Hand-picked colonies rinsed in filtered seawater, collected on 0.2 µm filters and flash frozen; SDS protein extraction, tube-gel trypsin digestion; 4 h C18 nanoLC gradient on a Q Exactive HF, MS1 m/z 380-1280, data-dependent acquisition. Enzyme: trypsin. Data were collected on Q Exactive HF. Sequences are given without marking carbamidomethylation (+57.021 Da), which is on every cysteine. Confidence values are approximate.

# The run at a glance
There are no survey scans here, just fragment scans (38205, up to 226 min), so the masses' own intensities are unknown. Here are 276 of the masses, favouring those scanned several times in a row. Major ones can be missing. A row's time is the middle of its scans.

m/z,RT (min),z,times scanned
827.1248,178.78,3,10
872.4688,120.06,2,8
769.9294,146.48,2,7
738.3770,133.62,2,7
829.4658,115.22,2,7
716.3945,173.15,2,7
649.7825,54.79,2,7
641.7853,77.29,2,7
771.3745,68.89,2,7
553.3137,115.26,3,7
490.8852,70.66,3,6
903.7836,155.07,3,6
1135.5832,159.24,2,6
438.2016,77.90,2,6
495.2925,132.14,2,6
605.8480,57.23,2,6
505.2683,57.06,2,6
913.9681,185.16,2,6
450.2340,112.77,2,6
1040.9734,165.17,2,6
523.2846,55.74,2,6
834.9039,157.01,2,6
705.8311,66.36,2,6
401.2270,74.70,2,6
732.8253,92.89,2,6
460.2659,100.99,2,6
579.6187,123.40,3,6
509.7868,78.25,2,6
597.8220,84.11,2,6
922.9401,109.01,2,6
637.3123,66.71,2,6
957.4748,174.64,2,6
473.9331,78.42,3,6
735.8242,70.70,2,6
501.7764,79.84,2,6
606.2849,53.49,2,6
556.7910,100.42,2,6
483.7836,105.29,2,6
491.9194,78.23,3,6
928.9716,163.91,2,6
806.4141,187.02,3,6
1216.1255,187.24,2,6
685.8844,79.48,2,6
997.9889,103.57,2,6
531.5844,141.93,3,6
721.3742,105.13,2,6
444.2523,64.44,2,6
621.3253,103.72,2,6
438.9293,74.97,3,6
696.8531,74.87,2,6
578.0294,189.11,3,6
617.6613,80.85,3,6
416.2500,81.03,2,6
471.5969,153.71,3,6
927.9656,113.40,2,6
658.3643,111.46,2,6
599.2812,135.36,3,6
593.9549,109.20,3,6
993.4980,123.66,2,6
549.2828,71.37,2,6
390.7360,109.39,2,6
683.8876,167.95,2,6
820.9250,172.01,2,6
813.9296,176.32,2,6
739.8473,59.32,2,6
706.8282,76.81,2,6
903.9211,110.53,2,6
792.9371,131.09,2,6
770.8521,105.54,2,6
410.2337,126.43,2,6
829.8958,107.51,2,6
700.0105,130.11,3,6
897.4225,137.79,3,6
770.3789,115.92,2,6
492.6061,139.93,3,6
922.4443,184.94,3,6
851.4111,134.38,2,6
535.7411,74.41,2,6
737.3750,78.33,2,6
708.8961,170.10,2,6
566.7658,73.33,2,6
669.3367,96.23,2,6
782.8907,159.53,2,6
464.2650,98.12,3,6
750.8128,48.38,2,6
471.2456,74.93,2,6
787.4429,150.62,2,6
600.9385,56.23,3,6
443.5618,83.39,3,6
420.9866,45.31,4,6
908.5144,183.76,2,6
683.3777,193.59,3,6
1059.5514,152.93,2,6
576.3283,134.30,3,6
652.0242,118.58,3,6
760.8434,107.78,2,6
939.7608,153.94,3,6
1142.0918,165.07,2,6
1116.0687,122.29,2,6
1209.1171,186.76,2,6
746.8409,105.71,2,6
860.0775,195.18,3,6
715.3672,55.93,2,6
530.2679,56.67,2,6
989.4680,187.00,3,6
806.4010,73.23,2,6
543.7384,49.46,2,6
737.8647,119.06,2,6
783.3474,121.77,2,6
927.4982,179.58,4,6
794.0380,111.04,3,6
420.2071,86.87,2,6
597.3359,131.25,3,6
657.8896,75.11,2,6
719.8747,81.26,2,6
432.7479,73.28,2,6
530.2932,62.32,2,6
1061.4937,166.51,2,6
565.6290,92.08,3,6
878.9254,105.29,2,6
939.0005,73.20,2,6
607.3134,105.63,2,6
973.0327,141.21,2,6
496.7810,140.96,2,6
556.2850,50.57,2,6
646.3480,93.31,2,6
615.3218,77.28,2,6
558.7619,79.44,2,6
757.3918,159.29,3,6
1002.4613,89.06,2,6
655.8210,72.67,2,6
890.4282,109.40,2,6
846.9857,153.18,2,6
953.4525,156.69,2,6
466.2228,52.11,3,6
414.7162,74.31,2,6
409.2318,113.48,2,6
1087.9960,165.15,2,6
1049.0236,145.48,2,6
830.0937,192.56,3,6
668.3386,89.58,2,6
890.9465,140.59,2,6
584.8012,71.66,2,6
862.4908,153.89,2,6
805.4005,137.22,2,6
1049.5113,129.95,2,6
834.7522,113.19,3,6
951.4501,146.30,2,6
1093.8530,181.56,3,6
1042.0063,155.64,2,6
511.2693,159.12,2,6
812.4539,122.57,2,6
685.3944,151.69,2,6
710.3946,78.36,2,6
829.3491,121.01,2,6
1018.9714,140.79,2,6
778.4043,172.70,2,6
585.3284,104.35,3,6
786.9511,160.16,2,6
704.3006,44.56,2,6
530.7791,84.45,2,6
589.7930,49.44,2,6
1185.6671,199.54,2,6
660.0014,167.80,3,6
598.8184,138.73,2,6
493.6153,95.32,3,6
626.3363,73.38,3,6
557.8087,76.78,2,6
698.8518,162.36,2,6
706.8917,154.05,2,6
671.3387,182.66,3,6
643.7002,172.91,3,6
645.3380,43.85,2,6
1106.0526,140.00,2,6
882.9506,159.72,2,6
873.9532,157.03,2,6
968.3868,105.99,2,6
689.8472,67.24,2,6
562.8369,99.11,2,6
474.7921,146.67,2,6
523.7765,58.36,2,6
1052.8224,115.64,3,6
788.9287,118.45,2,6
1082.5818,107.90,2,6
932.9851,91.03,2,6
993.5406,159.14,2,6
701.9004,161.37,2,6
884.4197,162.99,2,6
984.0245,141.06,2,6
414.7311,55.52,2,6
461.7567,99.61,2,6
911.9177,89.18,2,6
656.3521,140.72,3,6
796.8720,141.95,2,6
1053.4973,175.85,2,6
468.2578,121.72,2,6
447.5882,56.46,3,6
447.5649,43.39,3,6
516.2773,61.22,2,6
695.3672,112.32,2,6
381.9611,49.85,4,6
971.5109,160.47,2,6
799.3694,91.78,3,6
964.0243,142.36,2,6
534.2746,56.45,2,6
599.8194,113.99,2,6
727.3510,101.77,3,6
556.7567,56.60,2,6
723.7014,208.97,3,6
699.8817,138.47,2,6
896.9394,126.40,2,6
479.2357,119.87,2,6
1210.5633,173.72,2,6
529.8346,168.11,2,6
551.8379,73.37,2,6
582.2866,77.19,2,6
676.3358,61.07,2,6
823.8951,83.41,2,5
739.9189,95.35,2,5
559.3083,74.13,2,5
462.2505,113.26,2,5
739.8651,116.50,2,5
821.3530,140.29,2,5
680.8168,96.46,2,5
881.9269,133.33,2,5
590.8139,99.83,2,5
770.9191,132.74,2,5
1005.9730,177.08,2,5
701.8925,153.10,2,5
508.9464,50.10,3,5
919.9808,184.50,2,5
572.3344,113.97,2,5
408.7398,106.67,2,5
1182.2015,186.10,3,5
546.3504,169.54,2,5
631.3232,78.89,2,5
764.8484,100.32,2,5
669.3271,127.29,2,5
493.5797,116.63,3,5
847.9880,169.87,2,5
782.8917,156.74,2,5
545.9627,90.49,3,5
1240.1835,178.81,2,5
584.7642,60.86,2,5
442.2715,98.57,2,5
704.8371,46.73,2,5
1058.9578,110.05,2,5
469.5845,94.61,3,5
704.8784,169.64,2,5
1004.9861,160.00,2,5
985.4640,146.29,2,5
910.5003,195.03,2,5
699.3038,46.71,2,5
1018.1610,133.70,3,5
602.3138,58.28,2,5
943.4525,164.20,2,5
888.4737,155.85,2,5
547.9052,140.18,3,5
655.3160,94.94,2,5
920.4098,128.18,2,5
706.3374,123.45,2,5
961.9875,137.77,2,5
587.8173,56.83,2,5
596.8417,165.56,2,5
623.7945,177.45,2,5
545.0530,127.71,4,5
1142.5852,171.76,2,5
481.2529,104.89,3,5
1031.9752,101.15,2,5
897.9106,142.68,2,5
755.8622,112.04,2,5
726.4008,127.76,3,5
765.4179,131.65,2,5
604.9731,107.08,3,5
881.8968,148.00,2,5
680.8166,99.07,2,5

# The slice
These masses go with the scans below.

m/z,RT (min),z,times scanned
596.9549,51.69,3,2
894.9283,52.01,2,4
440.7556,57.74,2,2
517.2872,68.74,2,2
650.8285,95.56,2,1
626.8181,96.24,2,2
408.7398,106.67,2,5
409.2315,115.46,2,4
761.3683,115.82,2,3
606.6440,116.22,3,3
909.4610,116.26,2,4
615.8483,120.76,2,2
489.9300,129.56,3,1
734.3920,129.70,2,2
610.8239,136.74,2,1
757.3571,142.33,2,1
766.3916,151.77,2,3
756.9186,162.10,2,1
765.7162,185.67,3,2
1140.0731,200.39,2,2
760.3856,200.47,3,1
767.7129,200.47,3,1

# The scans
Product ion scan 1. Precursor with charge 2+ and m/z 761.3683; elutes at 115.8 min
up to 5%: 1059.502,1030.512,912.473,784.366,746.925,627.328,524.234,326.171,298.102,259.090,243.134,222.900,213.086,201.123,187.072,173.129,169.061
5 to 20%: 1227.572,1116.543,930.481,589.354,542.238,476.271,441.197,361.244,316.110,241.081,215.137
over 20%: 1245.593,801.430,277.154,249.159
Labelled peaks:
- y3+, 361.244
- y4+, 476.271
- y5+, 589.354
- y7+, 801.430
- y8+, 930.481
- y9+, 1059.502
- y10+, 1116.543
- y11+, 1245.593
- b2+, 277.154
- y8-H2O+, 912.473
- y11-H2O+, 1227.572
- a2+, 249.159
- internal EG-H2O, 169.061
- internal EG, 187.072
- internal PD, 213.086
- internal TL, 215.137
- internal EE-H2O, 241.081
- internal LE, 243.134
- internal EE, 259.090
- internal PDL, 326.171
- internal PDLD, 441.197
Best match: YLEGEEPDLDTLK (tentative) / YLEGEEPDIDTLK (tentative)

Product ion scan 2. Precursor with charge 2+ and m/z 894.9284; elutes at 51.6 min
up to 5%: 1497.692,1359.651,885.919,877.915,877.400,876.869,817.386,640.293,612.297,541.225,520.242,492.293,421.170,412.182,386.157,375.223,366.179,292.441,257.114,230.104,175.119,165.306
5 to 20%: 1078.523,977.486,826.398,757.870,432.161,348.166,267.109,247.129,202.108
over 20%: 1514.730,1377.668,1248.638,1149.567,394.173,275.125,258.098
Labelled peaks:
- y1+, 175.119
- y4+, 492.293
- y9+, 977.486
- y10+, 1078.523
- y11+, 1149.567
- y12+, 1248.638
- y13+, 1377.668
- y14+, 1514.730
- y14++, 757.870
- y15++, 826.398
- b2+, 275.125
- b3+, 412.182
- b4+, 541.225
- b5+, 640.293
- y13-H2O+, 1359.651
- y14-NH3+, 1497.692
- y15-H2O++, 817.386
- b2-H2O+, 257.114
- b3-H2O+, 394.173
- a2+, 247.129
- a5+, 612.297
- prec-H2O++, 885.919
- internal HE, 267.109
- internal HEV-H2O, 348.166
- internal HEV, 366.179
Best match: HHHEVATGGQNELGFR (firm)

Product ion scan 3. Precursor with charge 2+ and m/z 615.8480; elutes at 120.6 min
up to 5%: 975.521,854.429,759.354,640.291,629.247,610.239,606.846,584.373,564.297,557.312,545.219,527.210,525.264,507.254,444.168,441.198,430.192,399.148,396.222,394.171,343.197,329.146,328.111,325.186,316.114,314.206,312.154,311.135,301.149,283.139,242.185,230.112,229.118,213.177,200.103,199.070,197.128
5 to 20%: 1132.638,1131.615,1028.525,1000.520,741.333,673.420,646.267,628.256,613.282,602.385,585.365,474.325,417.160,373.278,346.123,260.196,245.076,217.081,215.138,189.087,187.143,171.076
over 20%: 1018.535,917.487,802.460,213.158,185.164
Labelled peaks:
- y2+, 260.196
- y3+, 373.278
- y4+, 474.325
- y5+, 602.385
- y6+, 673.420
- y7+, 802.460
- y8+, 917.487
- y9+, 1018.535
- y10+, 1131.615
- b2+, 213.158
- b3+, 314.206
- y2-H2O+, 242.185
- y5-H2O+, 584.373
- y9-H2O+, 1000.520
- y10-H2O++, 557.312
- a2+, 185.164
- prec-H2O++, 606.846
- internal LT-CO, 187.143
- internal TD-CO, 189.087
- internal LT-H2O, 197.128
- internal TD-H2O, 199.070
- internal AQ, 200.103
- internal LT, 215.138
- internal TD, 217.081
- internal QT, 230.112
- internal DE, 245.076
- internal AQT-H2O, 283.139
- internal AQT, 301.149
- internal EAQ-H2O, 311.135
- internal DEA, 316.114
- internal QTL-H2O, 325.186
- internal TDE-H2O, 328.111
- internal EAQ, 329.146
- internal QTL, 343.197
- internal TDE, 346.123
- internal TDEA, 417.160
- internal EAQT, 430.192
- internal DEAQ, 444.168
Best match: VLTDEAQTLLK (firm)

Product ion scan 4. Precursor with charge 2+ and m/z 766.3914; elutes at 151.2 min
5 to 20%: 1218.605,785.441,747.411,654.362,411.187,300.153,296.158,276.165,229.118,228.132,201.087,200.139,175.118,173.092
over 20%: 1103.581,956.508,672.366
Labelled peaks:
- y1+, 175.118
- y2+, 276.165
- y6+, 672.366
- y7+, 785.441
- y9+, 956.508
- y10+, 1103.581
- y11+, 1218.605
- b2+, 201.087
- b3-H2O+, 296.158
- b4-H2O+, 411.187
- a2+, 173.092
- internal NI-CO, 200.139
- internal NI, 228.132
- internal LD, 229.118
- internal ALD, 300.153
Best match: EALDFGNIPIGETR (firm)

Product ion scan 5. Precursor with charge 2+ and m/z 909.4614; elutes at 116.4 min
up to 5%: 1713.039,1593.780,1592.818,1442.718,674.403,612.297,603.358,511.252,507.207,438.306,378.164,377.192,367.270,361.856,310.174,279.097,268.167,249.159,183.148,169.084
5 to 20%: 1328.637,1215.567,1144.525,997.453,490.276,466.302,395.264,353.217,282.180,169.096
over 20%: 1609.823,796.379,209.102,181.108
Labelled peaks:
- y2+, 310.174
- y4+, 511.252
- y5+, 612.297
- y7+, 796.379
- y9+, 997.453
- y10+, 1144.525
- y11+, 1215.567
- y12+, 1328.637
- y15+, 1609.823
- b2+, 209.102
- b4+, 377.192
- b5+, 490.276
- b6+, 603.358
- b7+, 674.403
- y15-NH3+, 1592.818
- a2+, 181.108
- internal AP, 169.096
- internal PAI, 282.180
- internal APAI, 353.217
- internal PAIL, 395.264
- internal PAILA, 466.302
Best match: HAPAILAFSNPSTNSYK (firm)

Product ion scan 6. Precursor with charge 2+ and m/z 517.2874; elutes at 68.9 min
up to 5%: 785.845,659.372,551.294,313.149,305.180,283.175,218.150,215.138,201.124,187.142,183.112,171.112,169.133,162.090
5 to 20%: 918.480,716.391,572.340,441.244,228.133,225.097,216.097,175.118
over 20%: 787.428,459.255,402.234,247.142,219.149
Labelled peaks:
- y3+, 305.180
- y4+, 402.234
- y5+, 459.255
- y6+, 572.340
- y7+, 659.372
- y8+, 716.391
- y9+, 787.428
- b2+, 247.142
- y5-H2O+, 441.244
- a2+, 219.149
- internal VA, 171.112
- internal SI-H2O, 183.112
- internal SI, 201.124
- internal AGS, 216.097
- internal VAG, 228.133
- internal GPGT, 313.149
Best match: FVAGSIGPGTK (firm)

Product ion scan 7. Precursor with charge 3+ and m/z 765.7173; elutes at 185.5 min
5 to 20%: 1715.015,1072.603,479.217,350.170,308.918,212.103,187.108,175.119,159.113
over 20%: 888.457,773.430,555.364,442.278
Labelled peaks:
- y1+, 175.119
- y4+, 442.278
- y5+, 555.364
- y7+, 773.430
- y8+, 888.457
- y10+, 1072.603
- b2+, 187.108
- b3+, 350.170
- b4+, 479.217
- a2+, 159.113
Best match: SVYEPM(ox)QTGITAIDSMIPIGR (good)

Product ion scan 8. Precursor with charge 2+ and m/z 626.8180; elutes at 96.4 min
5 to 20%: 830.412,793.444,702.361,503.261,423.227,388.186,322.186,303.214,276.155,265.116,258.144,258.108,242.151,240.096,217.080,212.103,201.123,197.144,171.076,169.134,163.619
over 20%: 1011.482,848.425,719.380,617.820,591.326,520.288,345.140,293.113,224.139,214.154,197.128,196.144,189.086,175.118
Labelled peaks:
- y1+, 175.118
- y2+, 322.186
- y3+, 423.227
- y4+, 520.288
- y5+, 591.326
- y6+, 719.380
- y7+, 848.425
- y8+, 1011.482
- b2+, 242.151
- b7+, 830.412
- y4-NH3+, 503.261
- y6-NH3+, 702.361
- b2-H2O+, 224.139
- b3-NH3+, 388.186
- a2+, 214.154
- prec-H2O++, 617.820
- internal EQ-H2O, 240.096
- internal EQ, 258.108
- internal YE-CO, 265.116
- internal YE, 293.113
Best match: QLYEQAPTFR (firm)

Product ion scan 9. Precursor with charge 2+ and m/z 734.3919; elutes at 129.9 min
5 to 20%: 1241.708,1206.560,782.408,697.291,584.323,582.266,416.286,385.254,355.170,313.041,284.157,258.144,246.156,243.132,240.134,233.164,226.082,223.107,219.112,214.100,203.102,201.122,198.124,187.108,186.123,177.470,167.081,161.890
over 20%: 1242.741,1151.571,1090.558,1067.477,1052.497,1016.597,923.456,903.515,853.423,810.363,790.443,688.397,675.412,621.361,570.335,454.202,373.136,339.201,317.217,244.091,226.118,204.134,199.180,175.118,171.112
Labelled peaks:
- y2+, 204.134
- y3+, 317.217
- y4+, 416.286
- b5+, 454.202
- b6+, 582.266
- b7+, 697.291
- b8+, 810.363
- b9+, 923.456
- b10+, 1052.497
- b11+, 1151.571
- y2-H2O+, 186.123
- y2-NH3+, 187.108
Best match: TGSHAQDILEVIGK (firm)

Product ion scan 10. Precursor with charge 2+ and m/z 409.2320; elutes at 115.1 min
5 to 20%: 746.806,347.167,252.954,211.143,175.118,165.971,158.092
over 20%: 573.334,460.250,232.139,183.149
Labelled peaks:
- y1+, 175.118
- y2+, 232.139
- y3+, 347.167
- y4+, 460.250
- y5+, 573.334
- y1-NH3+, 158.092
- internal PL-CO, 183.149
- internal PL, 211.143
Best match: FPLLN(deam)GR (firm)

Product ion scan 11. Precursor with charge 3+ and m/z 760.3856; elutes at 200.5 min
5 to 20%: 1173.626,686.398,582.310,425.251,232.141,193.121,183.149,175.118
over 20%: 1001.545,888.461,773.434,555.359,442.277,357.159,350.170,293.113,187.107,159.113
Compared with scan 7, this peptide measures about 16.00 Da lighter. Shared peaks include that scan's b2+, b3+, y1+, y4+, y5+, y7+ and y8+.
Labelled peaks:
- y1+, 175.118
- y2+, 232.141
- y4+, 442.277
- y5+, 555.359
- y6+, 686.398
- y7+, 773.434
- y8+, 888.461
- y9+, 1001.545
- y11+, 1173.626
- b2+, 187.107
- b3+, 350.170
- y4-NH3+, 425.251
- a2+, 159.113
- internal YE, 293.113
- internal PMQ, 357.159
Best match: SVYEPMQTGITAIDSMIPIGR (firm)

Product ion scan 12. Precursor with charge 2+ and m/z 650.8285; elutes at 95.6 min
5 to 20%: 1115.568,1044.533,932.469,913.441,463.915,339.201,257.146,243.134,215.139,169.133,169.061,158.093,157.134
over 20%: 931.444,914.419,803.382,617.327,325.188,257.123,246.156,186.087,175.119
Labelled peaks:
- y1+, 175.119
- y2+, 246.156
- y5+, 617.327
- y7+, 803.382
- y8+, 931.444
- y9+, 1044.533
- y10+, 1115.568
- b2+, 186.087
- b3+, 257.123
- y8-H2O+, 913.441
- y8-NH3+, 914.419
- b2-NH3+, 169.061
- a2+, 158.093
- internal EL-CO, 215.139
- internal EL, 243.134
Best match: ANALQGELEEAR (firm)

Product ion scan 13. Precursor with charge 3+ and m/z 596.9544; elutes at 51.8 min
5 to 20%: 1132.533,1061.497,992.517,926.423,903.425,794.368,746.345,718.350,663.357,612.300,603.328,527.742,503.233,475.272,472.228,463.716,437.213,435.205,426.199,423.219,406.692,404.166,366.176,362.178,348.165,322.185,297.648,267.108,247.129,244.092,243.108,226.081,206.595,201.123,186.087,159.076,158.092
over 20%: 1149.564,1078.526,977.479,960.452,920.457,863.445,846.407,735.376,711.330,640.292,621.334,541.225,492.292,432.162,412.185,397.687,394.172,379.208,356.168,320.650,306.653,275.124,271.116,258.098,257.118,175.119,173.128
Same neutral mass as scan 2, at another charge and at about the same time. The peaks in common include scan 2's b3+, b4+, b5+, y1+, y4+, y9+, y10+ and y11+.
Labelled peaks:
- y1+, 175.119
- y2+, 322.185
- y3+, 379.208
- y4+, 492.292
- y5+, 621.334
- y6+, 735.376
- y8+, 920.457
- y9+, 977.479
- y10+, 1078.526
- y11+, 1149.564
- b2+, 275.124
- b3+, 412.185
- b3++, 206.595
- b4+, 541.225
- b4++, 271.116
- b5+, 640.292
- b5++, 320.650
- b6+, 711.330
- b6++, 356.168
- b7++, 406.692
- b8++, 435.205
- b9+, 926.423
- b9++, 463.716
- b10++, 527.742
- y1-NH3+, 158.092
- y3-NH3+, 362.178
- y5-H2O+, 603.328
- y6-NH3+, 718.350
- y7-NH3+, 846.407
- y7-H2O++, 423.219
- y8-NH3+, 903.425
- y9-NH3+, 960.452
- y10-NH3+, 1061.497
- y11-NH3+, 1132.533
- b3-H2O+, 394.172
- b7-H2O+, 794.368
- b7-H2O++, 397.687
- b8-H2O++, 426.199
- a2+, 247.129
- a5+, 612.300
- internal TG, 159.076
- internal GQ, 186.087
- internal NE-H2O, 226.081
- internal QN, 243.108
- internal NE, 244.092
- internal HE, 267.108
- internal HEV-H2O, 348.165
- internal HEV, 366.176
- internal HHE, 404.166
- internal HEVA, 437.213
- internal HHEV, 503.233
Best match: HHHEVATGGQNELGFR (firm)

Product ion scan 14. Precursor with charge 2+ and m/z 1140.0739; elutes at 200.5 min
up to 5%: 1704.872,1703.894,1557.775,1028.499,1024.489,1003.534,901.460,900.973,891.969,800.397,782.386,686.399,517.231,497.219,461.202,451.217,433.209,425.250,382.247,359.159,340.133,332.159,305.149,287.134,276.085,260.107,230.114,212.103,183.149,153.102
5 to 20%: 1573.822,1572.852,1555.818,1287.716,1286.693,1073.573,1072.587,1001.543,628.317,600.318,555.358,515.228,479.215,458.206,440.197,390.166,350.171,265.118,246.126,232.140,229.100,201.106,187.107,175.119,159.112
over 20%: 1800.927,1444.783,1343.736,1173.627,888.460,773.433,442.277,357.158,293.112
Same neutral mass as scan 11, in a different charge state and at about the same time. Shared peaks include scan 11's y2+, y4+, y5+, y6+, y7+, y8+, y9+ and y11+.
Labelled peaks:
- y1+, 175.119
- y2+, 232.140
- y4+, 442.277
- y5+, 555.358
- y6+, 686.399
- y7+, 773.433
- y8+, 888.460
- y9+, 1001.543
- y10+, 1072.587
- y11+, 1173.627
- y13+, 1343.736
- y14+, 1444.783
- y15+, 1572.852
- y16+, 1703.894
- y17+, 1800.927
- y17++, 900.973
- b2+, 187.107
- b3+, 350.171
- b4+, 479.215
- y4-NH3+, 425.250
- y15-NH3+, 1555.818
- y17-H2O++, 891.969
- b3-H2O+, 332.159
- b4-H2O+, 461.202
- a2+, 159.112
- a4+, 451.217
- internal PM-CO, 201.106
- internal QT-H2O, 212.103
- internal PM, 229.100
- internal QT, 230.114
- internal MQ, 260.107
- internal YE-CO, 265.118
- internal QTG, 287.134
- internal YE, 293.112
- internal PMQ, 357.158
- internal YEP, 390.166
- internal PMQT, 458.206
- internal PMQTG, 515.228
Best match: SVYEPMQTGITAIDSMIPIGR (firm)

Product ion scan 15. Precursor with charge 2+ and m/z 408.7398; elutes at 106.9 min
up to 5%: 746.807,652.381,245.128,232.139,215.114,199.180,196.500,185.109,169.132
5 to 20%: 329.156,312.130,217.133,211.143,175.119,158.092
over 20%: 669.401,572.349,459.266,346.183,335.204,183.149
Relative to scan 10, this peptide measures about 0.98 Da lighter. The peaks in common include scan 10's y1+ and y2+. Shifted by that mass: scan 10's y3+ to 346.183, y4+ to 459.266, y5+ to 572.349.
Labelled peaks:
- y1+, 175.119
- y2+, 232.139
- y3+, 346.183
- y4+, 459.266
- y5+, 572.349
- y6+, 669.401
- y6++, 335.204
- b2+, 245.128
- y1-NH3+, 158.092
- y2-NH3+, 215.114
- y3-NH3+, 329.156
- y6-NH3+, 652.381
- a2+, 217.133
- internal PL-CO, 183.149
- internal PL, 211.143
Best match: FPLLNGR (firm)

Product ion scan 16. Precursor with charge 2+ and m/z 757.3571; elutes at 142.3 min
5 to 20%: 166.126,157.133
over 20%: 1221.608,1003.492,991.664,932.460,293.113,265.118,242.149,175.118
Labelled peaks: -
Best match: not identified

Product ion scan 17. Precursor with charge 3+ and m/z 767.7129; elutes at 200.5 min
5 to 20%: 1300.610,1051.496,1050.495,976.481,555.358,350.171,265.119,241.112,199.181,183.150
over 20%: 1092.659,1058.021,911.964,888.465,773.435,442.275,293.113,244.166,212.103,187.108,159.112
Labelled peaks:
- y4+, 442.275
- y5+, 555.358
- y7+, 773.435
- y8+, 888.465
- y18++, 976.481
- y19++, 1058.021
- b2+, 187.108
- b3+, 350.171
- b12+, 1300.610
- a2+, 159.112
Best match: SVYEPMQTGITAIDSMIPIGR with a sodium ion in place of a proton (+21.982 Da); the site is not settled (tentative)

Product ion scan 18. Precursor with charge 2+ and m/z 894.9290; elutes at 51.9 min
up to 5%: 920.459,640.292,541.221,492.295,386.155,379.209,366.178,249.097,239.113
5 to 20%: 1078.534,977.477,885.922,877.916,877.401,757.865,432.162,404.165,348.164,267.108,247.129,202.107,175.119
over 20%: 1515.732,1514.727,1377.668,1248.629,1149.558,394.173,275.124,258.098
The same precursor as scan 2 and at about the same time. Recurring here: that scan's y4+, y9+, y10+, y11+, y12+, y13+, y14+ and y14++.
Labelled peaks:
- y1+, 175.119
- y3+, 379.209
- y4+, 492.295
- y8+, 920.459
- y9+, 977.477
- y10+, 1078.534
- y11+, 1149.558
- y12+, 1248.629
- y13+, 1377.668
- y14+, 1514.727
- y14++, 757.865
- b2+, 275.124
- b4+, 541.221
- b5+, 640.292
- b3-H2O+, 394.173
- a2+, 247.129
- prec-H2O++, 885.922
- internal HE-CO, 239.113
- internal HE-H2O, 249.097
- internal HE, 267.108
- internal HEV-H2O, 348.164
- internal HEV, 366.178
- internal HHE-H2O, 386.155
- internal HHE, 404.165
- y14+ 13C, 1515.732
Best match: HHHEVATGGQNELGFR (firm)

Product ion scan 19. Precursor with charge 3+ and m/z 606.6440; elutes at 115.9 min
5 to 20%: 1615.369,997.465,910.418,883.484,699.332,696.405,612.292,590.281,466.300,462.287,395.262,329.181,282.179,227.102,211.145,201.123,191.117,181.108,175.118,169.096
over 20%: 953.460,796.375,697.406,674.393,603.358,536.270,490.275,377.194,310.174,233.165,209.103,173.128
The same neutral mass as scan 5, at another charge and at about the same time. The peaks in common include that scan's b4+, b5+, b6+, b7+, y2+, y5+, y7+ and y9+.
Labelled peaks:
- y2+, 310.174
- y5+, 612.292
- y6+, 699.332
- y7+, 796.375
- y8+, 910.418
- y9+, 997.465
- b2+, 209.103
- b4+, 377.194
- b5+, 490.275
- b6+, 603.358
- b7+, 674.393
- a2+, 181.108
- internal AP, 169.096
- internal PAI, 282.179
- internal PAIL, 395.262
- internal PAILA, 466.300
Best match: HAPAILAFSNPSTNSYK (firm)

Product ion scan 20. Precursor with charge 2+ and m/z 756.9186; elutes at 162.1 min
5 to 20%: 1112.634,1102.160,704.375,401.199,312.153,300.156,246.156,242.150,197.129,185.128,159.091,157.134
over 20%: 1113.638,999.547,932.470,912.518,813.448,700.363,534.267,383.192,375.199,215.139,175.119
Labelled peaks:
- y1+, 175.119
- y2+, 246.156
- y3+, 375.199
- y6+, 700.363
- y7+, 813.448
- y8+, 912.518
- y9+, 999.547
- y10+, 1112.634
- b3+, 300.156
- b4+, 401.199
- b4-H2O+, 383.192
- internal IT-H2O, 197.129
- internal IT, 215.139
Best match: ADITLSVLPIDEAR (firm)

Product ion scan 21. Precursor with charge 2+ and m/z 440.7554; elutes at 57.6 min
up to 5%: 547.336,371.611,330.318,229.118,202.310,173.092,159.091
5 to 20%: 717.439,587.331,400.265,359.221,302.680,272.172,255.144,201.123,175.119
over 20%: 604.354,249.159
Labelled peaks:
- y1+, 175.119
- y2+, 272.172
- y3+, 400.265
- y4+, 547.336
- y5+, 604.354
- y5++, 302.680
- y6+, 717.439
- y6++, 359.221
- y2-NH3+, 255.144
- y5-NH3+, 587.331
- a2+, 249.159
Best match: YIGFKPR (firm)

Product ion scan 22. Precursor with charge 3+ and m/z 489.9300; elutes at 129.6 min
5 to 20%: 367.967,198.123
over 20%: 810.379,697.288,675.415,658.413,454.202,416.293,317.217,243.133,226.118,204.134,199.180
Same neutral mass as scan 9, at another charge and at about the same time. Recurring here: that scan's b5+, b7+, b8+, y2+, y3+ and y4+.
Labelled peaks:
- y2+, 204.134
- y3+, 317.217
- y4+, 416.293
- y6+, 658.413
- b5+, 454.202
- b7+, 697.288
- b8+, 810.379
- internal LE, 243.133
Best match: TGSHAQDILEVIGK (good)

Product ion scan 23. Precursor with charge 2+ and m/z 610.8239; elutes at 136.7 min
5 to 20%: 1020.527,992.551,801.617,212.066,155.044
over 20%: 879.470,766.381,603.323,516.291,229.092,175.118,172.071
Labelled peaks:
- y1+, 175.118
- y4+, 516.291
- y5+, 603.323
- y6+, 766.381
- y7+, 879.470
- y8+, 992.551
- b2+, 172.071
- b3+, 229.092
- b2-NH3+, 155.044
- b3-NH3+, 212.066
Best match: NGGLLYSPPFR (firm)

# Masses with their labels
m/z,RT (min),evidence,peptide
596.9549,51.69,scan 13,HHHEVATGGQNELGFR
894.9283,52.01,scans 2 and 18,HHHEVATGGQNELGFR
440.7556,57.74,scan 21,YIGFKPR
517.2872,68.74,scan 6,FVAGSIGPGTK
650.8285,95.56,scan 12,ANALQGELEEAR
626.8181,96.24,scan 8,QLYEQAPTFR
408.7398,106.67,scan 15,FPLLNGR
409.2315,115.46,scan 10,FPLLN(deam)GR
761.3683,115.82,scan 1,YLEGEEPDLDTLK (I or L uncertain)
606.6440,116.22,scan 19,HAPAILAFSNPSTNSYK
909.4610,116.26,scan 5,HAPAILAFSNPSTNSYK
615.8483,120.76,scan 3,VLTDEAQTLLK
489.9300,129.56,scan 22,TGSHAQDILEVIGK
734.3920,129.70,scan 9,TGSHAQDILEVIGK
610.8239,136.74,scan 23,NGGLLYSPPFR
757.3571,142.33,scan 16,not assigned
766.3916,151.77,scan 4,EALDFGNIPIGETR
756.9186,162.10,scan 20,ADITLSVLPIDEAR
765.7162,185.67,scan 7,SVYEPM(ox)QTGITAIDSMIPIGR
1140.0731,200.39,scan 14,SVYEPMQTGITAIDSMIPIGR
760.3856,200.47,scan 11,SVYEPMQTGITAIDSMIPIGR
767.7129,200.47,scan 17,SVYEPMQTGITAIDSMIPIGR + a sodium ion in place of a proton (+21.982 Da) (site open) (only a guess)